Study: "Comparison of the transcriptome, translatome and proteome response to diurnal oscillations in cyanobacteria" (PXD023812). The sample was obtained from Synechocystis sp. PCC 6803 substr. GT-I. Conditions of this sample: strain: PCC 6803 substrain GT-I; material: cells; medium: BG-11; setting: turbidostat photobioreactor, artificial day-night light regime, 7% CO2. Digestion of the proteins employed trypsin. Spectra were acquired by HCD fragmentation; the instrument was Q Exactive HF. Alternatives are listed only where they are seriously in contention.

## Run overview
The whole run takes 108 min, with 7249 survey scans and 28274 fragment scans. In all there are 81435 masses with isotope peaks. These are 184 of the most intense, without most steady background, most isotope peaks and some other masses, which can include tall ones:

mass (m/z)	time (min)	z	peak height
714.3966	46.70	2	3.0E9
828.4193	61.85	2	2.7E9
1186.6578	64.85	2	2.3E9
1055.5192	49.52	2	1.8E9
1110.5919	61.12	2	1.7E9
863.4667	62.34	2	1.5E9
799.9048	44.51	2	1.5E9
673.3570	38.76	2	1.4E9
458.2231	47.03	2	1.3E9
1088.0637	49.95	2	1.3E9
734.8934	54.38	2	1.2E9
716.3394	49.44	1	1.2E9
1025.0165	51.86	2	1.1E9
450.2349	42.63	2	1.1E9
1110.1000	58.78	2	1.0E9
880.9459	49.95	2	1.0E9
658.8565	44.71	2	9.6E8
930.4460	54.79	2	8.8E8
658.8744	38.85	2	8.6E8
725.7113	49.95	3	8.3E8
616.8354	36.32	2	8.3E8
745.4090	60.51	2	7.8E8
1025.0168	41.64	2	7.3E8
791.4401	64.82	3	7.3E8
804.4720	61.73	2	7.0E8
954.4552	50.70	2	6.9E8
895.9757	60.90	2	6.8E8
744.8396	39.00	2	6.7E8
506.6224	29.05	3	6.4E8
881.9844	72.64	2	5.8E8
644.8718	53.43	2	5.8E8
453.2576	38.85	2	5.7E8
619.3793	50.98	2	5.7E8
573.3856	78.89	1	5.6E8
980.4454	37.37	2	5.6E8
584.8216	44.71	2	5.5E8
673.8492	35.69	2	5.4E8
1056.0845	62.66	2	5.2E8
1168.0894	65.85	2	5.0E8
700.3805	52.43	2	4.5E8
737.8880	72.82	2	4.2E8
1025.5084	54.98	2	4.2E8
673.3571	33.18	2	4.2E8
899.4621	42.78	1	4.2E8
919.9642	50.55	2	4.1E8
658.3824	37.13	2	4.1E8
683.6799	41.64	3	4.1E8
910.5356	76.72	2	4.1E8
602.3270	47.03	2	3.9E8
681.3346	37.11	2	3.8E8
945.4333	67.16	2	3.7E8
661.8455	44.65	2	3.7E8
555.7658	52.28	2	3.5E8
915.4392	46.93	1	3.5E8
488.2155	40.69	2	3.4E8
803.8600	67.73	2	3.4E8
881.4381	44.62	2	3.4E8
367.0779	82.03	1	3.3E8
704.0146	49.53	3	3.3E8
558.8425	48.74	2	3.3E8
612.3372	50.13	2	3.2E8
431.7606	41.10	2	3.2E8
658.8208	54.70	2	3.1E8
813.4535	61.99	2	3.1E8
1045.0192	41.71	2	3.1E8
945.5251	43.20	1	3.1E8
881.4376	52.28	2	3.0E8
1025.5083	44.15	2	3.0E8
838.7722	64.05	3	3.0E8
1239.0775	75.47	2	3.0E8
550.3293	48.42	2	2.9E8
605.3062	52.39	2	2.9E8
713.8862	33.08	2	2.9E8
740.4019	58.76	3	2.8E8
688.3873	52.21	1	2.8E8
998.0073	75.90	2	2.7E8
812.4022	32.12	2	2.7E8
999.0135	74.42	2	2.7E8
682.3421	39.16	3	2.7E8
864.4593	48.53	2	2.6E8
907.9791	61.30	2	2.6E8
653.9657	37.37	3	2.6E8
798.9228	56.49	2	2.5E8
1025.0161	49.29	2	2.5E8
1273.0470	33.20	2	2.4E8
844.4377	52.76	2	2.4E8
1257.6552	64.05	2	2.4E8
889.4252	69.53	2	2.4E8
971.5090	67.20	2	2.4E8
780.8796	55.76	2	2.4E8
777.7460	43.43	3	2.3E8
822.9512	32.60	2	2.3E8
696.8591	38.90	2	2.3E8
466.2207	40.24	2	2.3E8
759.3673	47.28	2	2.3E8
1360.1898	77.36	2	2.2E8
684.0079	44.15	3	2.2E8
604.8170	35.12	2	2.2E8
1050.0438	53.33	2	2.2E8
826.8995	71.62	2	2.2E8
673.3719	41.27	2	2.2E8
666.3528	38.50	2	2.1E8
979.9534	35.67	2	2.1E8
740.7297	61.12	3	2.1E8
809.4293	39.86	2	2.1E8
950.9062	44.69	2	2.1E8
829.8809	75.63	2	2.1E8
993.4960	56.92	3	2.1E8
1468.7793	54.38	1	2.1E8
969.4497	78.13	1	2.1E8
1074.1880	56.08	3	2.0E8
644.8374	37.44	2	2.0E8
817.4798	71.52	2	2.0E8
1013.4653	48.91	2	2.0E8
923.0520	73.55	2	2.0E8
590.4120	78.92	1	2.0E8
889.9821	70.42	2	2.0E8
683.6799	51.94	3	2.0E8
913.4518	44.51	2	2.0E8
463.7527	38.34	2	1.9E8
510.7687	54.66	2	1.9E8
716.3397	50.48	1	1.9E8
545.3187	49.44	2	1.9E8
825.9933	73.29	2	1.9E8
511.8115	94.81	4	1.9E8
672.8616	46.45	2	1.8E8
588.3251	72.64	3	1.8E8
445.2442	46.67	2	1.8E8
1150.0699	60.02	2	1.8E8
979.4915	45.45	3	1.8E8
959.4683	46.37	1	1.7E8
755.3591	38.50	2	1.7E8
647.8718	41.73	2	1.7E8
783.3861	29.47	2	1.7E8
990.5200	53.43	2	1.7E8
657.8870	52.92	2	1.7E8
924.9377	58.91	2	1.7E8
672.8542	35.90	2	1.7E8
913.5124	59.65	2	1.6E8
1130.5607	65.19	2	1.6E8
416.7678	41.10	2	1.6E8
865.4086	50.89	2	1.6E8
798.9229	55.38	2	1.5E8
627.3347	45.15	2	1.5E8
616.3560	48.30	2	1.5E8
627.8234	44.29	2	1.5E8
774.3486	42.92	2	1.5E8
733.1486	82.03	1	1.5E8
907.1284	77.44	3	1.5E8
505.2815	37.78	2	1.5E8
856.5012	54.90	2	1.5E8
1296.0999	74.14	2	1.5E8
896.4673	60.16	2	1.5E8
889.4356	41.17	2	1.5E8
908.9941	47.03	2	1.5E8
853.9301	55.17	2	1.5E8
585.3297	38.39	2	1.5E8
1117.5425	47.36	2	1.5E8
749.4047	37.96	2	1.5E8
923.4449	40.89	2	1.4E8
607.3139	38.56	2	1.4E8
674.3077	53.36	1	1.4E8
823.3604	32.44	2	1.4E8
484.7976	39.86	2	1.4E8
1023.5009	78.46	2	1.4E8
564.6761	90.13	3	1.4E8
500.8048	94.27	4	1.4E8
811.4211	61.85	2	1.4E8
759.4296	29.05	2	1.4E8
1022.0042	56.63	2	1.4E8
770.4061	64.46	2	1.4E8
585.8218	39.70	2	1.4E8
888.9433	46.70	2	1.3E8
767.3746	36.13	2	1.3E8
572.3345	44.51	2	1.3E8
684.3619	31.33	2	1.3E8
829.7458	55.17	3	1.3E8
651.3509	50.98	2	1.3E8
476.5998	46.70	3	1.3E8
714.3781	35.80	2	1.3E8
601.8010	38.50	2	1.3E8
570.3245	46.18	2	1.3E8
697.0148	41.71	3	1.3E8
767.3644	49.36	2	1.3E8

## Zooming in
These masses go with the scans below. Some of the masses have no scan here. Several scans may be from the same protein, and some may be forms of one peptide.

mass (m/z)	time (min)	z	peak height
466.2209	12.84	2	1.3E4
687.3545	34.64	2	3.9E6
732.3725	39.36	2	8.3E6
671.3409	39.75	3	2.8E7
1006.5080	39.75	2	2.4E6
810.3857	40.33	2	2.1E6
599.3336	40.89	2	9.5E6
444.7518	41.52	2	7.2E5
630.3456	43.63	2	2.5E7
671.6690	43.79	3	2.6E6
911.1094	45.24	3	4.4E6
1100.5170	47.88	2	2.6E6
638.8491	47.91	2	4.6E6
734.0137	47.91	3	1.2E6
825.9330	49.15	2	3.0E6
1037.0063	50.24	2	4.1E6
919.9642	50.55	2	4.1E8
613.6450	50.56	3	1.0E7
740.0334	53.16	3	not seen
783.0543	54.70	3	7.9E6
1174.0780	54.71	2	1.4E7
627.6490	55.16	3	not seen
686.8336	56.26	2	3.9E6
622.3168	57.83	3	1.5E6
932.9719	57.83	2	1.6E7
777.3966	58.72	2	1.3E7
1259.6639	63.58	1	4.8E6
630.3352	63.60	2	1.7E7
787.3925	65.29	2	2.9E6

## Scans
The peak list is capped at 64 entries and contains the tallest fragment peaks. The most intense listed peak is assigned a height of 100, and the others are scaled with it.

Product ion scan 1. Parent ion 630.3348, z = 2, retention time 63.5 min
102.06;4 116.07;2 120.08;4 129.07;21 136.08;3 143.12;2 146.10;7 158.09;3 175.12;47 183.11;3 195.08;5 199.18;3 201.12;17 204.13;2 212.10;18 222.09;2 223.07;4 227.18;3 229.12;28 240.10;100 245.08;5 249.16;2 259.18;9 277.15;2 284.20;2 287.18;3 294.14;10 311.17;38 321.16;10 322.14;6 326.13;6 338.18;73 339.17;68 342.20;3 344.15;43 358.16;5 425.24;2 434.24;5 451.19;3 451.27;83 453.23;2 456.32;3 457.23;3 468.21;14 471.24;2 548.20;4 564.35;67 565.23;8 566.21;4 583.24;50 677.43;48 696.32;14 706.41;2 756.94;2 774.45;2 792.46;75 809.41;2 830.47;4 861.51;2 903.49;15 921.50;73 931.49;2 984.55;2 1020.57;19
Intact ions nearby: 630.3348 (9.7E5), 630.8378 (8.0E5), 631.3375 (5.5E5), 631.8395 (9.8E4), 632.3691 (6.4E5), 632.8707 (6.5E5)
What it could be: {"(pyro)-QQVEDLLLYR": "almost certain"}
From: Heat shock protein (htpG, P74702)
Peaks accounted for: 102.06 imm. E | 136.08 imm. Y | 158.09 y1-17 | 175.12 y1 | 199.18 int. LL-28 | 201.12 int. VE-28 | 212.10 a2 | 222.09 b2-18 | 223.07 b2-17 | 227.18 int. LL | 229.12 int. VE | 240.10 b2 | 245.08 int. ED | 249.16 int. LY-28 | 277.15 int. LY | 311.17 a3 | 321.16 b3-18 | 322.14 b3-17 | 326.13 int. VED-18 | 338.18 y2 | 339.17 b3 | 342.20 int. DLL | 344.15 int. VED | 358.16 int. EDL | 434.24 y3-17 | 451.27 y3 | 457.23 int. VEDL | 468.21 b4 | 471.24 int. EDLL | 564.35 y4 | 565.23 b5-18 | 566.21 b5-17 | 583.24 b5 | 677.43 y5 | 696.32 b6 | 774.45 y6-18 | 792.46 y6 | 809.41 b7 | 903.49 y7-18 | 921.50 y7 | 1020.57 y8

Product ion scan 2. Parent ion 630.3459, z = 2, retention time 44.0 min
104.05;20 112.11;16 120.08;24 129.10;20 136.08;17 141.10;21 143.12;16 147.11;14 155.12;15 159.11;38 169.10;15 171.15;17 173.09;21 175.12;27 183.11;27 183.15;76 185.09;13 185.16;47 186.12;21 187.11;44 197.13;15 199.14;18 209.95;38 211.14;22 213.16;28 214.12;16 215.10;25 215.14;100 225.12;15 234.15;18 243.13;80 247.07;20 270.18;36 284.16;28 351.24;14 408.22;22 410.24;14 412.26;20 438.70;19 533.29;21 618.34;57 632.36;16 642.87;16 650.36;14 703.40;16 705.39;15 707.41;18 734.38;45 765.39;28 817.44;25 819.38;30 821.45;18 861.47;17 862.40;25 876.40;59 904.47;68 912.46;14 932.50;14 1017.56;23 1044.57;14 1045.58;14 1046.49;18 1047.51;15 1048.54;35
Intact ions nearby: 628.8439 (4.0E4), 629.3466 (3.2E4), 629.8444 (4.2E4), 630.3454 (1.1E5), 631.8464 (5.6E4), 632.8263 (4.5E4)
What it could be: {"ELISNAVDAISK": "almost certain"}
From: Heat shock protein (htpG, P74702)
Peaks accounted for: 129.10 y1-18 | 147.11 y1 | 215.14 a2 | 225.12 b2-18 | 234.15 y2 | 243.13 b2 | 533.29 y5 | 632.36 y6 | 703.40 y7 | 817.44 y8 | 904.47 y9 | 1017.56 y10

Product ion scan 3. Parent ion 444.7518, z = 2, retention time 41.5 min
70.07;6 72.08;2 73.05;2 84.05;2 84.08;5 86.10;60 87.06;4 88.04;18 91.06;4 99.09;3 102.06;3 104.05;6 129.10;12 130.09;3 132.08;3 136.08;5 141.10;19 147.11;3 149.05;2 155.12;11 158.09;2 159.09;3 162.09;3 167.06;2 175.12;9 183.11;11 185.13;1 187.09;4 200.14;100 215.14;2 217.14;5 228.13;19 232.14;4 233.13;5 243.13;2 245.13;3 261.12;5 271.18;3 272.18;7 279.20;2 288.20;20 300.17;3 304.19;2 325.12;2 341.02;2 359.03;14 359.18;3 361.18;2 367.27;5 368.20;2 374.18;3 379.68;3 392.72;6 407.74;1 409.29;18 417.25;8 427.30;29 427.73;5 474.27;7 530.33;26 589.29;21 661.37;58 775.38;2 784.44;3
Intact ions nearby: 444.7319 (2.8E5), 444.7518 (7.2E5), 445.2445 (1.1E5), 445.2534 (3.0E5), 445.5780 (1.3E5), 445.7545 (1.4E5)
What it could be: {"NIMLEIR": "almost certain"}
From: Peptide chain release factor 1 (prfA, P74707)
Peaks accounted for: 84.05 imm. E-18 | 86.10 imm. L/I | 87.06 a1 | 102.06 imm. E | 104.05 imm. M | 158.09 y1-17 | 175.12 y1 | 200.14 a2 | 215.14 int. LE-28 | 217.14 int. IM-28 | 228.13 b2 | 243.13 int. LE | 245.13 int. IM | 271.18 y2-17 | 288.20 y2 | 359.18 b3 | 374.18 int. MLE | 417.25 y3 | 530.33 y4 | 661.37 y5

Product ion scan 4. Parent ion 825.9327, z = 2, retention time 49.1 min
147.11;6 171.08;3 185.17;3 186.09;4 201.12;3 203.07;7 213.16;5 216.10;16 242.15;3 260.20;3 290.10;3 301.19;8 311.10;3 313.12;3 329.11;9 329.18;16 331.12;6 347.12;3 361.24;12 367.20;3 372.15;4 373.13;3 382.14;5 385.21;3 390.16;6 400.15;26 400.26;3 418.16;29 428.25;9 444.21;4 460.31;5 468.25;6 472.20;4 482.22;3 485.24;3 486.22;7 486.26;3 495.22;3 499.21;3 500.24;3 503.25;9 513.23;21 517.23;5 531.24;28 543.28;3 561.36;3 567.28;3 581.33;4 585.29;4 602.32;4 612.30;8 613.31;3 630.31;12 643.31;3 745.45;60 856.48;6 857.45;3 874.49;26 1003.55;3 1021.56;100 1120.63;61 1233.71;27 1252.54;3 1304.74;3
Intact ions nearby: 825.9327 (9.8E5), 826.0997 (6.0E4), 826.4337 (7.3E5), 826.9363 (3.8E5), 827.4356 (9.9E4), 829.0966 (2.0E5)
What it could be: {"SDSGALVFEPSTVTIK": "almost certain"}
From: Plastocyanin (petE, P21697)
Peaks accounted for: 147.11 y1 | 185.17 int. LV-28 | 201.12 int. TV | 203.07 b2 | 213.16 int. LV | 216.10 int. SGA | 242.15 int. GAL | 260.20 y2 | 290.10 b3 | 329.11 b4-18 | 329.18 int. SGAL | 331.12 int. DSGA | 347.12 b4 | 361.24 y3 | 385.21 int. PSTV | 390.16 a5 | 400.15 b5-18 | 418.16 b5 | 460.31 y4 | 486.26 int. PSTVT | 503.25 a6 | 513.23 b6-18 | 531.24 b6 | 561.36 y5 | 602.32 a7 | 612.30 b7-18 | 630.31 b7 | 745.45 y7 | 856.48 y8-18 | 874.49 y8 | 1003.55 y9-18 | 1021.56 y9 | 1120.63 y10 | 1233.71 y11 | 1304.74 y12

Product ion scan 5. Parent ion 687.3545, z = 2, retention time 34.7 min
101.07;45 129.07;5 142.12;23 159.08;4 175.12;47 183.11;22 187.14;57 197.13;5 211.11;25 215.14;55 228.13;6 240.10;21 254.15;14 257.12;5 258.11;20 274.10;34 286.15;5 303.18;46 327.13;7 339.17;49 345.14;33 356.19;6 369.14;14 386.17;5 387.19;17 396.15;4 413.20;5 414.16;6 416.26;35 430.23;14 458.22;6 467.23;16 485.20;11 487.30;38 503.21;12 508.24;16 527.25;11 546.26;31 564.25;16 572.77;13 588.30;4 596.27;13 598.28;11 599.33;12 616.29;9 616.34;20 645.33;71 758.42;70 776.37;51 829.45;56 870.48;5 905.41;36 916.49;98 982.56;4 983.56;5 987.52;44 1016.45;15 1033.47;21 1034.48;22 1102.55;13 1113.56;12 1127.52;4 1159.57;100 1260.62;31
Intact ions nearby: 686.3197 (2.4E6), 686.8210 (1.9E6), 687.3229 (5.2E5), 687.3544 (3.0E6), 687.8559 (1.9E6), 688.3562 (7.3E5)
What it could be: {"ASDIVDPATNKSR": "less likely"}
From: Heat shock protein (htpG, P74702), if the peptide is right
Peaks accounted for: 159.08 b2 | 175.12 y1 | 274.10 b3 | 387.19 b4 | 987.52 y9

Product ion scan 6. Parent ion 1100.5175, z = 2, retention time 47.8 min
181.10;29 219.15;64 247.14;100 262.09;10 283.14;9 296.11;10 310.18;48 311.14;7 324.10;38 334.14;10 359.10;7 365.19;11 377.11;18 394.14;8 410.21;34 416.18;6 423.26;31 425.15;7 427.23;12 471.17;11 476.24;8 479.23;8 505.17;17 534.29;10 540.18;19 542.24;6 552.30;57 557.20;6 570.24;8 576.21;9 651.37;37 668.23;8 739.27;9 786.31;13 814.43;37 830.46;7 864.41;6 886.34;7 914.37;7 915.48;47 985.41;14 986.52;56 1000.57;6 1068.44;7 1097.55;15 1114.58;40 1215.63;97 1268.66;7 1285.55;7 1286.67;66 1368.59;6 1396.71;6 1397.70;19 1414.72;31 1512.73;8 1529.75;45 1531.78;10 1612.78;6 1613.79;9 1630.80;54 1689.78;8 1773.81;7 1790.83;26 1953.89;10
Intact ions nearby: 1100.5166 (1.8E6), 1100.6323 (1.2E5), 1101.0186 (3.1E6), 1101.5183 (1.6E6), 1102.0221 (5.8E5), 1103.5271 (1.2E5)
What it could be: {"VFYC(cam)TDQATQATYVELYK": "almost certain"}
From: Heat shock protein (htpG, P74702)
Peaks accounted for: 219.15 a2 | 247.14 b2 | 262.09 int. C(cam)T | 283.14 int. FY-28 | 296.11 int. YC(cam)-28 | 310.18 y2 | 311.14 int. FY | 324.10 int. YC(cam) | 359.10 int. C(cam)TD-18 | 377.11 int. C(cam)TD | 410.21 b3 | 416.18 int. TDQA | 423.26 y3 | 425.15 int. YC(cam)T | 471.17 int. FYC(cam) | 505.17 int. C(cam)TDQ | 534.29 y4-18 | 540.18 int. YC(cam)TD | 542.24 a4 | 552.30 y4 | 570.24 b4 | 651.37 y5 | 786.31 b6 | 814.43 y6 | 914.37 b7 | 915.48 y7 | 985.41 b8 | 986.52 y8 | 1068.44 b9-18 | 1097.55 y9-17 | 1114.58 y9 | 1215.63 y10 | 1268.66 y11-18 | 1285.55 b11 | 1286.67 y11 | 1368.59 b12-18 | 1396.71 y12-18 | 1397.70 y12-17 | 1414.72 y12 | 1512.73 y13-17 | 1529.75 y13 | 1612.78 y14-18 | 1613.79 y14-18+i | 1630.80 y14 | 1773.81 y15-17 | 1790.83 y15 | 1953.89 y16

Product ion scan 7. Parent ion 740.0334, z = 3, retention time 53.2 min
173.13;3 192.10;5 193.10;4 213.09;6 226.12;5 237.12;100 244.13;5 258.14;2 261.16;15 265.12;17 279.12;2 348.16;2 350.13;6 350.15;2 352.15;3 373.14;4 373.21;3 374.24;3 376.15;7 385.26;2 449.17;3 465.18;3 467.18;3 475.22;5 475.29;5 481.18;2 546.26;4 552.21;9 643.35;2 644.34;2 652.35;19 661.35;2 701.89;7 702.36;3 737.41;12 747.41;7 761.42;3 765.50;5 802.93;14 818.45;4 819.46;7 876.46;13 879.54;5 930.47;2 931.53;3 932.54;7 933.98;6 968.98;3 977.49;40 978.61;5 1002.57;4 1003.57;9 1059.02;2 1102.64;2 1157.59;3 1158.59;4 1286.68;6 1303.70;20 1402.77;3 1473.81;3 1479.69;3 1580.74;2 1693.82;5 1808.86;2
What it could be: {"TYSDFMAVPIRFEGETLNK": "almost certain"}
From: Heat shock protein (htpG, P74702)
Peaks accounted for: 237.12 a2 | 244.13 y2-17 | 261.16 y2 | 265.12 b2 | 279.12 int. FM | 350.13 int. SDF | 350.15 int. FMA | 352.15 b3 | 374.24 y3 | 449.17 b4-18 | 465.18 int. DFMA | 467.18 b4 | 475.29 y4 | 481.18 int. SDFM | 643.35 int. PIRFE | 652.35 y11^2 | 661.35 y6 | 701.89 y12^2 | 737.41 y13^2 | 802.93 y14^2 | 876.46 y15^2 | 933.98 y16^2 | 968.98 y17-17^2 | 977.49 y17^2 | 1059.02 y18^2 | 1286.68 y11-17 | 1303.70 y11 | 1402.77 y12 | 1473.81 y13

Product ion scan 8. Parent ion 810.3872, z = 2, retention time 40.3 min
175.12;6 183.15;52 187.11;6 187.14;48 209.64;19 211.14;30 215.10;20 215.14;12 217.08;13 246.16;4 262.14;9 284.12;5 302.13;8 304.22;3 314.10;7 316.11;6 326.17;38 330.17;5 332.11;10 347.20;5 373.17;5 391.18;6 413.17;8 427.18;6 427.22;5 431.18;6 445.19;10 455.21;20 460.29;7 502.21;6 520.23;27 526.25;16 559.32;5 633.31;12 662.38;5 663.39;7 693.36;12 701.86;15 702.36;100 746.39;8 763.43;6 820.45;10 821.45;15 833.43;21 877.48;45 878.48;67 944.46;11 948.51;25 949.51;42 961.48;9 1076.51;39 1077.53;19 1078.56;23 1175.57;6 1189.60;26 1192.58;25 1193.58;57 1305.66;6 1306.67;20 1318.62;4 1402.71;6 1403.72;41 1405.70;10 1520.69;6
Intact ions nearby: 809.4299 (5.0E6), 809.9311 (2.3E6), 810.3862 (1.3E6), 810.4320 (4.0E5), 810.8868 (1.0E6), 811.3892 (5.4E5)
What it could be: {"VDSELDQSLIEEDK": "almost certain"}
From: Heat shock protein (htpG, P74702)
Peaks accounted for: 187.11 a2 | 215.10 b2 | 262.14 y2 | 284.12 b3-18 | 302.13 b3 | 314.10 int. DSE-18 | 330.17 int. SEL | 332.11 int. DSE | 373.17 y3-18 | 391.18 y3 | 413.17 b4-18 | 431.18 b4 | 445.19 int. DSEL | 502.21 y4-18 | 520.23 y4 | 526.25 b5-18 | 633.31 y5 | 746.39 y6 | 833.43 y7 | 944.46 y8-17 | 961.48 y8 | 1076.51 y9 | 1189.60 y10 | 1520.69 y13
Apparently also in the isolation window: TIPLDEAGGTTTLTAR, 2+, precursor 808.93. Ions: 175.12 y1 | 215.14 b2 | 246.16 y2 | 347.20 y3 | 460.29 y4 | 662.38 y6 | 763.43 y7 | 820.45 y8 | 877.48 y9 | 948.51 y10 | 1192.58 y12 | 1305.66 y13 | 1402.71 y14

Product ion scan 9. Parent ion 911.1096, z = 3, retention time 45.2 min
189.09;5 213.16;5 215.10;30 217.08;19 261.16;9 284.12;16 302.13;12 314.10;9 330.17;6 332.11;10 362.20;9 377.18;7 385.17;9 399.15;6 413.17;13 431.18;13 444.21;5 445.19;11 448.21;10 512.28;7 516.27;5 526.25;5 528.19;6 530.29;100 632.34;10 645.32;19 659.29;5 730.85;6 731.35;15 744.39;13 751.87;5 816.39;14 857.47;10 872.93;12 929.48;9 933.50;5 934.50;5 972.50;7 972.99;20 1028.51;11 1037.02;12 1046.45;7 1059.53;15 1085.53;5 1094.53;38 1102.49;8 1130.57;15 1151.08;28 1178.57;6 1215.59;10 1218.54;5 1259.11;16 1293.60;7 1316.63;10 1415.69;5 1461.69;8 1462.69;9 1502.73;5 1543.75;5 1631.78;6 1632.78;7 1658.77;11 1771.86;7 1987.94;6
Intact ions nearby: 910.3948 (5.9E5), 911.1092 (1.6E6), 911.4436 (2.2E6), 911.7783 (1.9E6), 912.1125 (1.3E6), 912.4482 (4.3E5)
Against scan 8, this peptide measures about 1111.55 Da heavier. Recurring here: that scan's b2, b3 and b4. Moved by the same mass: scan 8's y3 to 1502.73 (y14 here), y4 to 1631.78 (y15 here).
What it could be: {"VDSELDQSLIEEDKASDIVDPATNK": "almost certain"}
From: Heat shock protein (htpG, P74702)
Peaks accounted for: 189.09 int. SE-28 | 213.16 int. IV | 215.10 b2 | 217.08 int. SE | 261.16 y2 | 284.12 b3-18 | 302.13 b3 | 314.10 int. DSE-18 | 330.17 int. SEL | 332.11 int. DSE | 362.20 y3 | 385.17 int. DPAT | 413.17 b4-18 | 431.18 b4 | 444.21 int. LDQS | 445.19 int. DSEL | 512.28 y5-18 | 526.25 b5-18 | 530.29 y5 | 645.32 y6 | 659.29 b6 | 744.39 y7 | 751.87 y14^2 | 816.39 y15^2 | 857.47 y8 | 872.93 y16^2 | 929.48 y17^2 | 972.50 y9 | 972.99 y18^2 | 1028.51 y19-17^2 | 1037.02 y19^2 | 1059.53 y10 | 1085.53 y20-18^2 | 1094.53 y20^2 | 1130.57 y11 | 1151.08 y21^2 | 1215.59 y22^2 | 1259.11 y23^2 | 1316.63 y24^2 | 1502.73 y14 | 1631.78 y15 | 1632.78 y15+i | 1987.94 b18

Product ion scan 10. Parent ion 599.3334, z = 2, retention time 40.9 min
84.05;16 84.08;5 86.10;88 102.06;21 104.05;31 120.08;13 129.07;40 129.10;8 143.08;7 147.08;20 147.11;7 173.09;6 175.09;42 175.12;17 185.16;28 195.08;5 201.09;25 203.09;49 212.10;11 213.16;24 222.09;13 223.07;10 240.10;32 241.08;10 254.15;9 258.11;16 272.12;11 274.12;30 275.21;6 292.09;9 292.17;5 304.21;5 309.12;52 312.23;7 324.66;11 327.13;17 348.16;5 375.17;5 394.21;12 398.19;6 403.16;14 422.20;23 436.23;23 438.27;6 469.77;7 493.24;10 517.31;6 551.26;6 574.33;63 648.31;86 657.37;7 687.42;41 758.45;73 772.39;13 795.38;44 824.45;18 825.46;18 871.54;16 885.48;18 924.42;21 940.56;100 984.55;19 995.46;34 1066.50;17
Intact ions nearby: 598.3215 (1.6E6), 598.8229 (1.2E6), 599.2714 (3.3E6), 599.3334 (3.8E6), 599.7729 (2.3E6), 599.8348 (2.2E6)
What it could be: {"NPDLLAKSPSR": "more likely than not", "NPDLALKSPSR": "less likely"}
Two adjacent residues could be the other way round.
From: Signal recognition particle protein (ffh, P74214), if the peptide is right
Peaks accounted for (best match): 84.08 imm. K-17 | 86.10 imm. L/I | 175.12 y1 | 195.08 b2-17 | 212.10 b2 | 272.12 int. SPS | 309.12 b3-18 | 327.13 b3 | 422.20 b4-18 | 574.33 y5 | 758.45 y7 | 871.54 y8
Apparently also in the isolation window: MAAEFPDNFR, 2+, precursor 599.27. Ions: 203.09 b2 | 274.12 b3 | 403.16 b4 | 436.23 y3 | 551.26 y4 | 648.31 y5 | 795.38 y6 | 924.42 y7 | 995.46 y8 | 1066.50 y9

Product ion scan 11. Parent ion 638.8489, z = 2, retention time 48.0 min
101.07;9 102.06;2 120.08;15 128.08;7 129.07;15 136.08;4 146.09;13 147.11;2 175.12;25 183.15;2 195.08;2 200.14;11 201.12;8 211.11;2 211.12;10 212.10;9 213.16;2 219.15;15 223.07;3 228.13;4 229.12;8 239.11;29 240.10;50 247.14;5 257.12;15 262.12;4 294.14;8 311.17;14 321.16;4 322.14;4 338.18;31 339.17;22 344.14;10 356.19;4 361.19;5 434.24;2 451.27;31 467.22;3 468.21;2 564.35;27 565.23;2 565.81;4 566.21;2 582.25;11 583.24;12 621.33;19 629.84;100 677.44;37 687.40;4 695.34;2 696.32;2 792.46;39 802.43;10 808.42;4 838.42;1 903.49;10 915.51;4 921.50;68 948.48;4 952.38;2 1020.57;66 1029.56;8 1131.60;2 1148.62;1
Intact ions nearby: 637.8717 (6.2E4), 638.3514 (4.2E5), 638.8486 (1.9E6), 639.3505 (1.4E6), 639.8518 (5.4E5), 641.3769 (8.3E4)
Compared with scan 1, this peptide measures about 17.03 Da heavier. Shared peaks include scan 1's y1, y2, y3, y4, y5, y6, y7 and y8. Moved by the same mass: scan 1's b2 to 257.12, b3 to 356.19.
What it could be: {"QQVEDLLLYR": "almost certain"}
From: Heat shock protein (htpG, P74702)
Peaks accounted for: 101.07 a1 | 102.06 imm. E | 136.08 imm. Y | 175.12 y1 | 200.14 int. QV-28 | 201.12 int. VE-28 | 211.11 int. VE-18 | 228.13 int. QV | 229.12 int. VE | 239.11 b2-18 | 240.10 b2-17 | 257.12 b2 | 321.16 y2-17 | 338.18 y2 | 339.17 b3-17 | 344.14 int. VED | 356.19 b3 | 434.24 y3-17 | 451.27 y3 | 467.22 b4-18 | 468.21 b4-17 | 564.35 y4 | 565.81 y9-18^2 | 582.25 b5-18 | 583.24 b5-17 | 629.84 precursor-18^2 | 677.44 y5 | 695.34 b6-18 | 696.32 b6-17 | 792.46 y6 | 808.42 b7-18 | 903.49 y7-18 | 921.50 y7 | 1020.57 y8 | 1131.60 y9-17 | 1148.62 y9

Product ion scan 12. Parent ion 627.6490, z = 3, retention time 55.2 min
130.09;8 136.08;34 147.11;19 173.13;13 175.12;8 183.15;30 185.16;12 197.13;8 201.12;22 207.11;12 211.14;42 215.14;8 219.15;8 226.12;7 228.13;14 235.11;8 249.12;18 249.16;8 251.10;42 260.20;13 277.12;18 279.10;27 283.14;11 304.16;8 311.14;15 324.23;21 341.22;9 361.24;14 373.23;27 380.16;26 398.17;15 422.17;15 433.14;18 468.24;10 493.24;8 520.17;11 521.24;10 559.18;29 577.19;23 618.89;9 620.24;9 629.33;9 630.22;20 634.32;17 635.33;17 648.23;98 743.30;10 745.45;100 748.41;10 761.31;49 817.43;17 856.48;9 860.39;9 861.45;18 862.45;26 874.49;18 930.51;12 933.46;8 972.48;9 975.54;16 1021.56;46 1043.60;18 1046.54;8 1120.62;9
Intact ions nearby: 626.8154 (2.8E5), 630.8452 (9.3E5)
Against scan 4, this peptide measures about 230.07 Da heavier. Recurring here: scan 4's y1, y2, y3, y7, y8, y9 and y10. Moved by the same mass: scan 4's b2 to 433.14 (b4 here), b3 to 520.17 (b5 here), b4 to 577.19 (b6 here), b5 to 648.23 (b7 here), b6 to 761.31 (b8 here).
What it could be: {"(+26)-M(ox)GSDSGALVFEPSTVTIK": "more likely than not"}
From: Plastocyanin (petE, P21697), if the peptide is right
Peaks accounted for: 130.09 y1-17 | 147.11 y1 | 173.13 int. TV-28 | 197.13 int. TI-18 | 201.12 int. TV | 215.14 int. TI | 249.12 int. FE-28 | 260.20 y2 | 277.12 int. FE | 341.22 int. GALV | 361.24 y3 | 373.23 y7^2 | 433.14 b4 | 520.17 b5 | 559.18 b6-18 | 577.19 b6 | 620.24 a7 | 630.22 b7-18 | 648.23 b7 | 743.30 b8-18 | 745.45 y7 | 761.31 b8 | 856.48 y8-18 | 860.39 b9 | 874.49 y8 | 1021.56 y9 | 1120.62 y10

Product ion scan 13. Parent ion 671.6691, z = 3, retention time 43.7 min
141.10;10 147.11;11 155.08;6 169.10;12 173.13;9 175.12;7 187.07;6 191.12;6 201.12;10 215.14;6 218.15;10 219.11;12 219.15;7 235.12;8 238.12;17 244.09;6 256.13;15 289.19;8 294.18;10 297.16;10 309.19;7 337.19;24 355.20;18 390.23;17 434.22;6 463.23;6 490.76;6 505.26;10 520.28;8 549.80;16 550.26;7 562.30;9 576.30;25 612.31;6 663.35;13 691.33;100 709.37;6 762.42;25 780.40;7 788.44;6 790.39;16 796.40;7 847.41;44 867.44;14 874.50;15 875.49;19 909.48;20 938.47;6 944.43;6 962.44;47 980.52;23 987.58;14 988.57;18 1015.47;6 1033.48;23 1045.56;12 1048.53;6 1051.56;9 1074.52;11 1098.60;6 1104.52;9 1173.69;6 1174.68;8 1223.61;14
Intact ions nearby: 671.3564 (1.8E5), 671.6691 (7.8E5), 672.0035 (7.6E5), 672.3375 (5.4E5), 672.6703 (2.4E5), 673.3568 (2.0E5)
What it could be: {"LSPHN(deam)IVFAADGVDADTAAK": "highly likely"}
From: Plastocyanin (petE, P21697)
Peaks accounted for: 147.11 y1 | 173.13 a2 | 187.07 int. AD | 191.12 int. FA-28 | 201.12 b2 | 218.15 y2 | 219.11 int. FA | 235.12 int. PH | 244.09 int. ADG | 289.19 y3 | 390.23 y4 | 463.23 int. PHN(deam)I | 490.76 b9^2 | 505.26 y5 | 550.26 b5 | 562.30 int. PHN(deam)IV | 576.30 y6 | 612.31 b12^2 | 663.35 b6 | 691.33 y7 | 709.37 int. PHN(deam)IVF | 762.42 b7 | 790.39 y8 | 847.41 y9 | 909.48 b8 | 944.43 y10-18 | 962.44 y10 | 980.52 b9 | 1015.47 y11-18 | 1033.48 y11 | 1051.56 b10 | 1104.52 y12 | 1223.61 b12

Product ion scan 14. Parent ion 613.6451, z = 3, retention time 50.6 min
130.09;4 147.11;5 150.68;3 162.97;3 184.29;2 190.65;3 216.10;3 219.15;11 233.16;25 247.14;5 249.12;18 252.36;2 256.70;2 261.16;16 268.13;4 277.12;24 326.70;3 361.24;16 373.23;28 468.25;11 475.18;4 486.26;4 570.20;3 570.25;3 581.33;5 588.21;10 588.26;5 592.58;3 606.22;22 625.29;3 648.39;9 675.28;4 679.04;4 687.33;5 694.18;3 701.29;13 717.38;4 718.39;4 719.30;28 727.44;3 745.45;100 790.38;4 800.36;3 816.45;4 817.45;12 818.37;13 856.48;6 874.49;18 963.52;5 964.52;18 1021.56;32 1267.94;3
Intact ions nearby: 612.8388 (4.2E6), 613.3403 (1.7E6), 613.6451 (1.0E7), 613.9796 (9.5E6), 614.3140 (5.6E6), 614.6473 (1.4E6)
Compared with scan 4, this peptide measures about 188.06 Da heavier. Shared peaks include that scan's y1, y3, y7, y8 and y9. Moved by the same mass: that scan's b5 to 606.22 (b7 here), b6 to 719.30 (b8 here), b7 to 818.37 (b9 here), y4 to 648.39 (y6 here).
What it could be: {"MGSDSGALVFEPSTVTIK": "highly likely"}
From: Plastocyanin (petE, P21697)
Peaks accounted for: 130.09 y1-17 | 147.11 y1 | 216.10 int. SGA | 219.15 int. VF-28 | 247.14 int. VF | 249.12 int. FE-28 | 277.12 int. FE | 361.24 y3 | 373.23 y7^2 | 486.26 int. PSTVT | 588.21 b7-18 | 606.22 b7 | 648.39 y6 | 701.29 b8-18 | 719.30 b8 | 727.44 y7-18 | 745.45 y7 | 790.38 a9 | 800.36 b9-18 | 818.37 b9 | 856.48 y8-18 | 874.49 y8 | 1021.56 y9

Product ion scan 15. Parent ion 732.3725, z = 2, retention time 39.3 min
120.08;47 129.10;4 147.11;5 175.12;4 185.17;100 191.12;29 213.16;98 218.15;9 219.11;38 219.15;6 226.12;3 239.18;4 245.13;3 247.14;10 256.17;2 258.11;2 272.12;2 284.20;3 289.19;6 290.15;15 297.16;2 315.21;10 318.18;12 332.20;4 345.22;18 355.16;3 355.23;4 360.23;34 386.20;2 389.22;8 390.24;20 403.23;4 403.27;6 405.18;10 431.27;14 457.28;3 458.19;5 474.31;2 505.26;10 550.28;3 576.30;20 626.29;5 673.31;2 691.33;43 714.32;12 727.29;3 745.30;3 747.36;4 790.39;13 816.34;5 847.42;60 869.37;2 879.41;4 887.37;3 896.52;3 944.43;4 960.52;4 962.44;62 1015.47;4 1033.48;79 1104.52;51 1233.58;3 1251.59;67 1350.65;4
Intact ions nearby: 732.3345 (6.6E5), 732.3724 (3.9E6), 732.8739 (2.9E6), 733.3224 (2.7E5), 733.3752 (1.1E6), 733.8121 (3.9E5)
Compared with scan 13, this peptide measures about 549.26 Da lighter. Recurring here: scan 13's y5, y6, y7, y8, y9, y10, y11 and y12. Shifted by that mass: that scan's b7 to 213.16 (b2 here), b8 to 360.23 (b3 here), b9 to 431.27 (b4 here).
What it could be: {"IVFAADGVDADTAAK": "almost certain"}
From: Plastocyanin (petE, P21697)
Peaks accounted for: 120.08 imm. F | 129.10 y1-18 | 147.11 y1 | 185.17 a2 | 191.12 int. FA-28 | 213.16 b2 | 218.15 y2 | 219.11 int. FA | 219.15 int. VF-28 | 247.14 int. VF | 258.11 int. AAD | 272.12 int. DGV | 289.19 y3 | 290.15 int. FAA | 318.18 int. VFA | 360.23 b3 | 389.22 int. VFAA | 390.24 y4 | 403.27 a4 | 405.18 int. FAAD | 431.27 b4 | 505.26 y5 | 576.30 y6 | 626.29 y13^2 | 673.31 y7-18 | 691.33 y7 | 790.39 y8 | 847.42 y9 | 944.43 y10-18 | 962.44 y10 | 1015.47 y11-18 | 1033.48 y11 | 1104.52 y12 | 1233.58 y13-18 | 1251.59 y13 | 1350.65 y14

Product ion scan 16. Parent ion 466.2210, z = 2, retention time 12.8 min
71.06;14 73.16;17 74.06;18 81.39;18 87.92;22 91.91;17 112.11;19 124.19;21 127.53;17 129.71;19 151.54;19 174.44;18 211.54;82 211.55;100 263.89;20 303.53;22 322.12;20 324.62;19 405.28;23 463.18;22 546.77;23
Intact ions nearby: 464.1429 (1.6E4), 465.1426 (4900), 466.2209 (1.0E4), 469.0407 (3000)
What it could be: unknown

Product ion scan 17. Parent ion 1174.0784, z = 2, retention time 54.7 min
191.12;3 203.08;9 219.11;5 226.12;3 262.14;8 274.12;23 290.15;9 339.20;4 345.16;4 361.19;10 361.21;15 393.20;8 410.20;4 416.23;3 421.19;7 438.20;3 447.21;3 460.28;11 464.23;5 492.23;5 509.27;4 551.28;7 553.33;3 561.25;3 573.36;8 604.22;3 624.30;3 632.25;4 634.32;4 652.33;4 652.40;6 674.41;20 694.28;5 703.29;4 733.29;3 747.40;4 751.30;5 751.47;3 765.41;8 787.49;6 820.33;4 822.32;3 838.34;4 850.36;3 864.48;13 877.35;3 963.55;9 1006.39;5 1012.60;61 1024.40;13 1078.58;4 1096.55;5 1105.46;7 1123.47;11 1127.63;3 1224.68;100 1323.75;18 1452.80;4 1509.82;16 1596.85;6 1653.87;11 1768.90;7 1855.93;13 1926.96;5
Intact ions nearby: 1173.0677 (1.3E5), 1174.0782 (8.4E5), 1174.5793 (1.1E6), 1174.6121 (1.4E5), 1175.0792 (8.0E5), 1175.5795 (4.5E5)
What it could be: {"MAAFASDGSGEVPDPQITLVVDK": "almost certain"}
From: Heat shock protein (htpG, P74702)
Peaks accounted for: 191.12 int. AF-28 | 203.08 b2 | 219.11 int. AF | 226.12 int. PQ | 262.14 y2 | 274.12 b3 | 290.15 int. AAF | 339.20 int. PQI | 361.19 int. AAFA | 361.21 y3 | 393.20 a4 | 421.19 b4 | 438.20 int. PDPQ | 460.28 y4 | 464.23 a5 | 492.23 b5 | 551.28 int. PDPQI | 553.33 int. PQITL | 561.25 b6-18 | 573.36 y5 | 652.33 int. PDPQIT | 652.40 int. PQITLV | 674.41 y6 | 694.28 b7 | 787.49 y7 | 820.33 b9-18 | 838.34 b9 | 877.35 b10-18 | 1006.39 b11-18 | 1012.60 y9 | 1024.40 b11 | 1105.46 b12-18 | 1123.47 b12 | 1127.63 y10 | 1224.68 y11 | 1323.75 y12 | 1452.80 y13 | 1509.82 y14 | 1596.85 y15 | 1653.87 y16 | 1768.90 y17 | 1855.93 y18 | 1926.96 y19

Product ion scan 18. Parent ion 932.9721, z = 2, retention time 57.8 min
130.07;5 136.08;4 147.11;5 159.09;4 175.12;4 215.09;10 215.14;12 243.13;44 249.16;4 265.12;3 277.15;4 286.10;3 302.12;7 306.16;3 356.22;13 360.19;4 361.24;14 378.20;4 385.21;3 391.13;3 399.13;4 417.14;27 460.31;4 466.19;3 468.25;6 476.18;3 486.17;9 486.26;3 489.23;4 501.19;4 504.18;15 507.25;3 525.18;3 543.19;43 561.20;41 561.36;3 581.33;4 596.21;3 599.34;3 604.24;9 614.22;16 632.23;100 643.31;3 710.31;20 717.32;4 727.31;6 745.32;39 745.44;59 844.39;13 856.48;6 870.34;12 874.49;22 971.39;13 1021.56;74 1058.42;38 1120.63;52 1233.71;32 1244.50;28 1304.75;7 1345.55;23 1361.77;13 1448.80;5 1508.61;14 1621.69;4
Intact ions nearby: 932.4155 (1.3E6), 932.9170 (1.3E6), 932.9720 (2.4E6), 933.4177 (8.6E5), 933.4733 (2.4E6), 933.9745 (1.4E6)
Relative to scan 14, this peptide measures about 26.02 Da heavier. The peaks in common include scan 14's y1, y3, y7, y8 and y9. Moved by the same mass: that scan's b7 to 632.23, b8 to 745.32, b9 to 844.39.
What it could be: {"(+26)-MGSDSGALVFEPSTVTIK": "highly likely"}
From: Plastocyanin (petE, P21697)
Peaks accounted for: 130.07 a1 | 147.11 y1 | 215.09 b2 | 215.14 int. TI | 302.12 b3 | 361.24 y3 | 385.21 int. PSTV | 399.13 b4-18 | 417.14 b4 | 460.31 y4 | 476.18 a5 | 486.17 b5-18 | 486.26 int. PSTVT | 504.18 b5 | 543.19 b6-18 | 561.20 b6 | 561.36 y5 | 599.34 int. PSTVTI | 604.24 a7 | 614.22 b7-18 | 632.23 b7 | 717.32 a8 | 727.31 b8-18 | 745.32 b8 | 745.44 y7 | 844.39 b9 | 856.48 y8-18 | 874.49 y8 | 1021.56 y9 | 1120.63 y10 | 1233.71 y11 | 1304.75 y12 | 1361.77 y13 | 1448.80 y14

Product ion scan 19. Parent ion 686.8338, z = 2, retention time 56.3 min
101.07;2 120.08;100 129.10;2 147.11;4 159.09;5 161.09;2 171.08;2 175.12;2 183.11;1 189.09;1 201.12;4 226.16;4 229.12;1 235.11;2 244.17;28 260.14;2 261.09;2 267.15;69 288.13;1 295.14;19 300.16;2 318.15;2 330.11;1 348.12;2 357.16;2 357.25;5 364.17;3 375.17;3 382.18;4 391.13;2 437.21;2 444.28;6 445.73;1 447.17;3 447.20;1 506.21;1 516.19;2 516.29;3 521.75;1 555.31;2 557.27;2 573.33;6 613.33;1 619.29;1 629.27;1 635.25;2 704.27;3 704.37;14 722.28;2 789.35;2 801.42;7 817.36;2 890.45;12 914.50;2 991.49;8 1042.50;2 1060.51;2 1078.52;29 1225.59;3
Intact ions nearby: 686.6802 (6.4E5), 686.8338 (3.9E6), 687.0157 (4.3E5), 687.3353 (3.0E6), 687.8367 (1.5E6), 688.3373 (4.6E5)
What it could be: {"FFSTWMESLPK": "almost certain"}
From: Phasin PhaP (phaP, P73545)
Peaks accounted for: 120.08 imm. F | 129.10 y1-18 | 147.11 y1 | 159.09 imm. W | 161.09 int. ST-28 | 171.08 int. ST-18 | 183.11 int. SL-18 | 189.09 int. ST | 201.12 int. SL | 226.16 y2-18 | 235.11 int. FS | 244.17 y2 | 260.14 int. TW-28 | 261.09 int. ME | 267.15 a2 | 288.13 int. TW | 295.14 b2 | 330.11 int. MES-18 | 348.12 int. MES | 357.16 int. STW-18 | 357.25 y3 | 364.17 b3-18 | 375.17 int. STW | 382.18 b3 | 437.21 y7-17^2 | 444.28 y4 | 445.73 y7^2 | 447.17 int. WME | 506.21 int. STWM | 555.31 y5-18 | 573.33 y5 | 704.37 y6 | 890.45 y7 | 991.49 y8 | 1060.51 y9-18 | 1078.52 y9 | 1225.59 y10

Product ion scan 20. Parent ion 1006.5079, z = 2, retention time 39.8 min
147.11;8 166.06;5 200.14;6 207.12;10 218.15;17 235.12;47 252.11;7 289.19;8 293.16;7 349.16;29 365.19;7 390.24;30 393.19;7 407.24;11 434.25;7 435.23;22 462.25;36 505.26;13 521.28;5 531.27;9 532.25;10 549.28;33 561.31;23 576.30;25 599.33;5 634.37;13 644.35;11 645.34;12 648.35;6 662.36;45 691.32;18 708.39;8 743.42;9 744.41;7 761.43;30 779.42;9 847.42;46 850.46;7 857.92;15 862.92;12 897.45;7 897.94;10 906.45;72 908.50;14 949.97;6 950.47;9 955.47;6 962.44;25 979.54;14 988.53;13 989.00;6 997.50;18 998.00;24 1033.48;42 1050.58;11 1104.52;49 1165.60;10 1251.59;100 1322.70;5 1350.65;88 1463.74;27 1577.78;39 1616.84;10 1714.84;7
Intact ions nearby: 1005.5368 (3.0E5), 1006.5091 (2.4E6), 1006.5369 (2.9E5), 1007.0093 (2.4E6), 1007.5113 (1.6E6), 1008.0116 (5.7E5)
Compared with scan 13, this peptide measures about 0.98 Da lighter. Recurring here: scan 13's y4, y5, y6, y7, y9, y10, y11 and y12. Moved by the same mass: scan 13's b5 to 549.28, b6 to 662.36, b7 to 761.43, b8 to 908.50, b9 to 979.54.
What it could be: {"LSPHNIVFAADGVDADTAAK": "almost certain"}
From: Plastocyanin (petE, P21697)
Peaks accounted for: 147.11 y1 | 200.14 y2-18 | 207.12 int. PH-28 | 218.15 y2 | 235.12 int. PH | 252.11 int. HN | 289.19 y3 | 349.16 int. PHN | 365.19 int. HNI | 390.24 y4 | 407.24 a4 | 435.23 b4 | 462.25 int. PHNI | 505.26 y5 | 521.28 a5 | 531.27 b5-18 | 532.25 b5-17 | 549.28 b5 | 561.31 int. PHNIV | 576.30 y6 | 634.37 a6 | 644.35 b6-18 | 645.34 b6-17 | 662.36 b6 | 691.32 y7 | 708.39 int. PHNIVF | 743.42 b7-18 | 744.41 b7-17 | 761.43 b7 | 847.42 y9 | 857.92 y17^2 | 897.45 y18-18^2 | 897.94 b18^2 | 906.45 y18^2 | 908.50 b8 | 949.97 y19^2 | 950.47 y19^2+i | 962.44 y10 | 979.54 b9 | 997.50 precursor-18^2 | 998.00 precursor-17^2 | 1033.48 y11 | 1050.58 b10 | 1104.52 y12 | 1165.60 b11 | 1251.59 y13 | 1350.65 y14 | 1463.74 y15 | 1577.78 y16 | 1714.84 y17

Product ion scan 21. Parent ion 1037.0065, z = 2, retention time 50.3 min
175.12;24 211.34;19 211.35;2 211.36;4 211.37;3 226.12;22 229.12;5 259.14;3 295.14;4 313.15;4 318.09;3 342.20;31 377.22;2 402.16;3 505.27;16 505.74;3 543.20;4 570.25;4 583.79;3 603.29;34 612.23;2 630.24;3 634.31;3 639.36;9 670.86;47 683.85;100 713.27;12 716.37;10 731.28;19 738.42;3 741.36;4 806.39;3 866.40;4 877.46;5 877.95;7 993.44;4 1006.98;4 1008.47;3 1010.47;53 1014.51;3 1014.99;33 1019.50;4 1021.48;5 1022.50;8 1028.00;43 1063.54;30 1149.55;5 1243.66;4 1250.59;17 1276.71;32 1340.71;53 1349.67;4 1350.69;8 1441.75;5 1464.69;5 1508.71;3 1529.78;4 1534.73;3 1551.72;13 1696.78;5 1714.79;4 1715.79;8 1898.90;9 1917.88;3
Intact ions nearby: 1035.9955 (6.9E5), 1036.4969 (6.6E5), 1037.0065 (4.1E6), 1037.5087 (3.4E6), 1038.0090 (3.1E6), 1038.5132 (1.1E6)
What it could be: {"SDDPQSTPPAM(ox)VLLPEAMR picked at isotope +2": "highly likely"}
From: Heat shock protein (htpG, P74702)
Peaks accounted for: 175.12 y1 | 295.14 int. PQS-18 | 313.15 int. PQS | 318.09 b3 | 543.20 b5 | 603.29 y5 | 612.23 b6-18 | 630.24 b6 | 670.86 y12^2 | 713.27 b7-18 | 716.37 y6 | 731.28 b7 | 877.46 y16^2 | 877.95 y16^2+i | 1243.66 y11 | 1276.71 y12-64 | 1340.71 y12 | 1441.75 y13

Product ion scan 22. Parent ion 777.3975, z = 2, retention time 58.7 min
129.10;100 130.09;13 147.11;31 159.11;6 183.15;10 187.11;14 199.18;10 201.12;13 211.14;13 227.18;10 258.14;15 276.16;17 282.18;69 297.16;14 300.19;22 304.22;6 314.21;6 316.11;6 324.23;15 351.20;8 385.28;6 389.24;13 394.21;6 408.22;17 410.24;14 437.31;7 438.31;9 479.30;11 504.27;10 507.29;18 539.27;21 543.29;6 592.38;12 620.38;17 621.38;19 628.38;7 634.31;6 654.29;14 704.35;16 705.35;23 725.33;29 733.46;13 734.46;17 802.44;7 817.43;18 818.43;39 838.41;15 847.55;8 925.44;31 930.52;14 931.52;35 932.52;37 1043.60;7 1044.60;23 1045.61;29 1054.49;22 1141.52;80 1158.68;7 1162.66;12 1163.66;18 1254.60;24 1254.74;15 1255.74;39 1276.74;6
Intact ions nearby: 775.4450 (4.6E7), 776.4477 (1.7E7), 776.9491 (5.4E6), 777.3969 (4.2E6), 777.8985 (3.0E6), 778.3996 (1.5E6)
What it could be: {"VSLLSESLADMGGFK": "almost certain"}
From: Peptide chain release factor 1 (prfA, P74707)
Peaks accounted for: 129.10 y1-18 | 130.09 y1-17 | 147.11 y1 | 159.11 a2 | 187.11 b2 | 282.18 b3-18 | 300.19 b3 | 314.21 int. SLL | 351.20 y3 | 408.22 y4 | 539.27 y5 | 654.29 y6 | 725.33 y7 | 838.41 y8 | 925.44 y9 | 1054.49 y10 | 1141.52 y11 | 1254.60 y12

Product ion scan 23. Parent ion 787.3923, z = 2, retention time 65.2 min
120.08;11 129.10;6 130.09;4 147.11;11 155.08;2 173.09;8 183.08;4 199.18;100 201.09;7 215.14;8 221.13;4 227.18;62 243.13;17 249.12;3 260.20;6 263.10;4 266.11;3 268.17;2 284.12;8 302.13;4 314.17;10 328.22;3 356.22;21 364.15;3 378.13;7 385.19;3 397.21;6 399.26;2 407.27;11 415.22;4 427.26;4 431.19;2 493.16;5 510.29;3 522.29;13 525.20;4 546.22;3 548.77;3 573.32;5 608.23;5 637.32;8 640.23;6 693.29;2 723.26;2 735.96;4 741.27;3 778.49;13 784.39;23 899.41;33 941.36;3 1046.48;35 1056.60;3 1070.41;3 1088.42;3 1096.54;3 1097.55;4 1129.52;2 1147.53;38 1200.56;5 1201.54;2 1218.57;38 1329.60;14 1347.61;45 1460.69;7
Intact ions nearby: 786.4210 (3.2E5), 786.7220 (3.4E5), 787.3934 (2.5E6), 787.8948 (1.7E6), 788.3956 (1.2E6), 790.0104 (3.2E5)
What it could be: {"ILEATFDFDDFIK": "almost certain"}
From: Signal recognition particle protein (ffh, P74214)
Peaks accounted for: 120.08 imm. F | 129.10 y1-18 | 130.09 y1-17 | 147.11 y1 | 155.08 int. AT-18 | 173.09 int. AT | 183.08 int. EA-18 | 199.18 a2 | 201.09 int. EA | 215.14 int. LE-28 | 221.13 int. TF-28 | 227.18 b2 | 243.13 int. LE | 249.12 int. TF | 260.20 y2 | 263.10 int. FD | 284.12 int. EAT-18 | 302.13 int. EAT | 314.17 int. LEA | 328.22 a3 | 356.22 b3 | 364.15 int. TFD | 378.13 int. DFD | 399.26 a4 | 407.27 y3 | 415.22 int. LEAT | 427.26 b4 | 493.16 int. DFDD | 510.29 b5-18 | 522.29 y4 | 525.20 int. FDFD | 637.32 y5 | 784.39 y6 | 899.41 y7 | 1046.48 y8 | 1129.52 y9-18 | 1147.53 y9 | 1200.56 y10-18 | 1201.54 y10-17 | 1218.57 y10 | 1329.60 y11-18 | 1347.61 y11 | 1460.69 y12

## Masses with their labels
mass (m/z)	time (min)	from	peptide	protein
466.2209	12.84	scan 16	unlabelled	-
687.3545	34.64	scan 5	ASDIVDPATNKSR (only a guess)	htpG, if the peptide is right
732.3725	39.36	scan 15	IVFAADGVDADTAAK	petE
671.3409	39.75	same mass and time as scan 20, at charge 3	LSPHNIVFAADGVDADTAAK	petE
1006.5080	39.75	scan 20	LSPHNIVFAADGVDADTAAK	petE
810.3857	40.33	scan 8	VDSELDQSLIEEDK	htpG
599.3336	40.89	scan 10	NPDLLAKSPSR (uncertain)	ffh, if the peptide is right
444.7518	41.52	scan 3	NIMLEIR	prfA
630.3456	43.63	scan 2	ELISNAVDAISK	htpG
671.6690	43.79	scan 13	LSPHN(deam)IVFAADGVDADTAAK	petE
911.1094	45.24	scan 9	VDSELDQSLIEEDKASDIVDPATNK	htpG
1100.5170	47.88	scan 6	VFYC(cam)TDQATQATYVELYK	htpG
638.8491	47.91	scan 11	QQVEDLLLYR	htpG
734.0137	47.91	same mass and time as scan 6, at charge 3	VFYC(cam)TDQATQATYVELYK	htpG
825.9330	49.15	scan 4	SDSGALVFEPSTVTIK	petE
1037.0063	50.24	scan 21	SDDPQSTPPAM(ox)VLLPEAMR picked at isotope +2	htpG
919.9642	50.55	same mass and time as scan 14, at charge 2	MGSDSGALVFEPSTVTIK	petE
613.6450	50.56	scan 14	MGSDSGALVFEPSTVTIK	petE
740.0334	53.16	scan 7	TYSDFMAVPIRFEGETLNK	htpG
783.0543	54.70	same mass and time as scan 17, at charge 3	MAAFASDGSGEVPDPQITLVVDK	htpG
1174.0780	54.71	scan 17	MAAFASDGSGEVPDPQITLVVDK	htpG
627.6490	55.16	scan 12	(+26)-M(ox)GSDSGALVFEPSTVTIK (uncertain)	petE, if the peptide is right
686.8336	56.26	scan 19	FFSTWMESLPK	phaP
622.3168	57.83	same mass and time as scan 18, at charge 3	(+26)-MGSDSGALVFEPSTVTIK	petE
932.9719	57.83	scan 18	(+26)-MGSDSGALVFEPSTVTIK	petE
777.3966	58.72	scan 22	VSLLSESLADMGGFK	prfA
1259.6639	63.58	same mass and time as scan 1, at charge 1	(pyro)-QQVEDLLLYR	htpG
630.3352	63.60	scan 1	(pyro)-QQVEDLLLYR	htpG
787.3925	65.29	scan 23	ILEATFDFDDFIK	ffh

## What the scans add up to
- Scans 1, 2, 6, 7, 8, 9, 11, 17 and 21: 8 peptides of Heat shock protein (htpG, P74702). These scans cover residues 34-45, 48-70, 194-212, 374-383, 442-459, 493-517 and 545-563 of its 658 residues. Scan 5 may belong here too.
- Scans 3 and 22: 2 peptides of Peptide chain release factor 1 (prfA, P74707). These scans cover residues 115-121 and 151-165 of its 365 residues.
- Scans 4, 13, 14, 15, 18 and 20: 4 peptides of Plastocyanin (petE, P21697). These scans cover residues 35-52 and 64-83 of its 126 residues. Scan 12 may belong here too.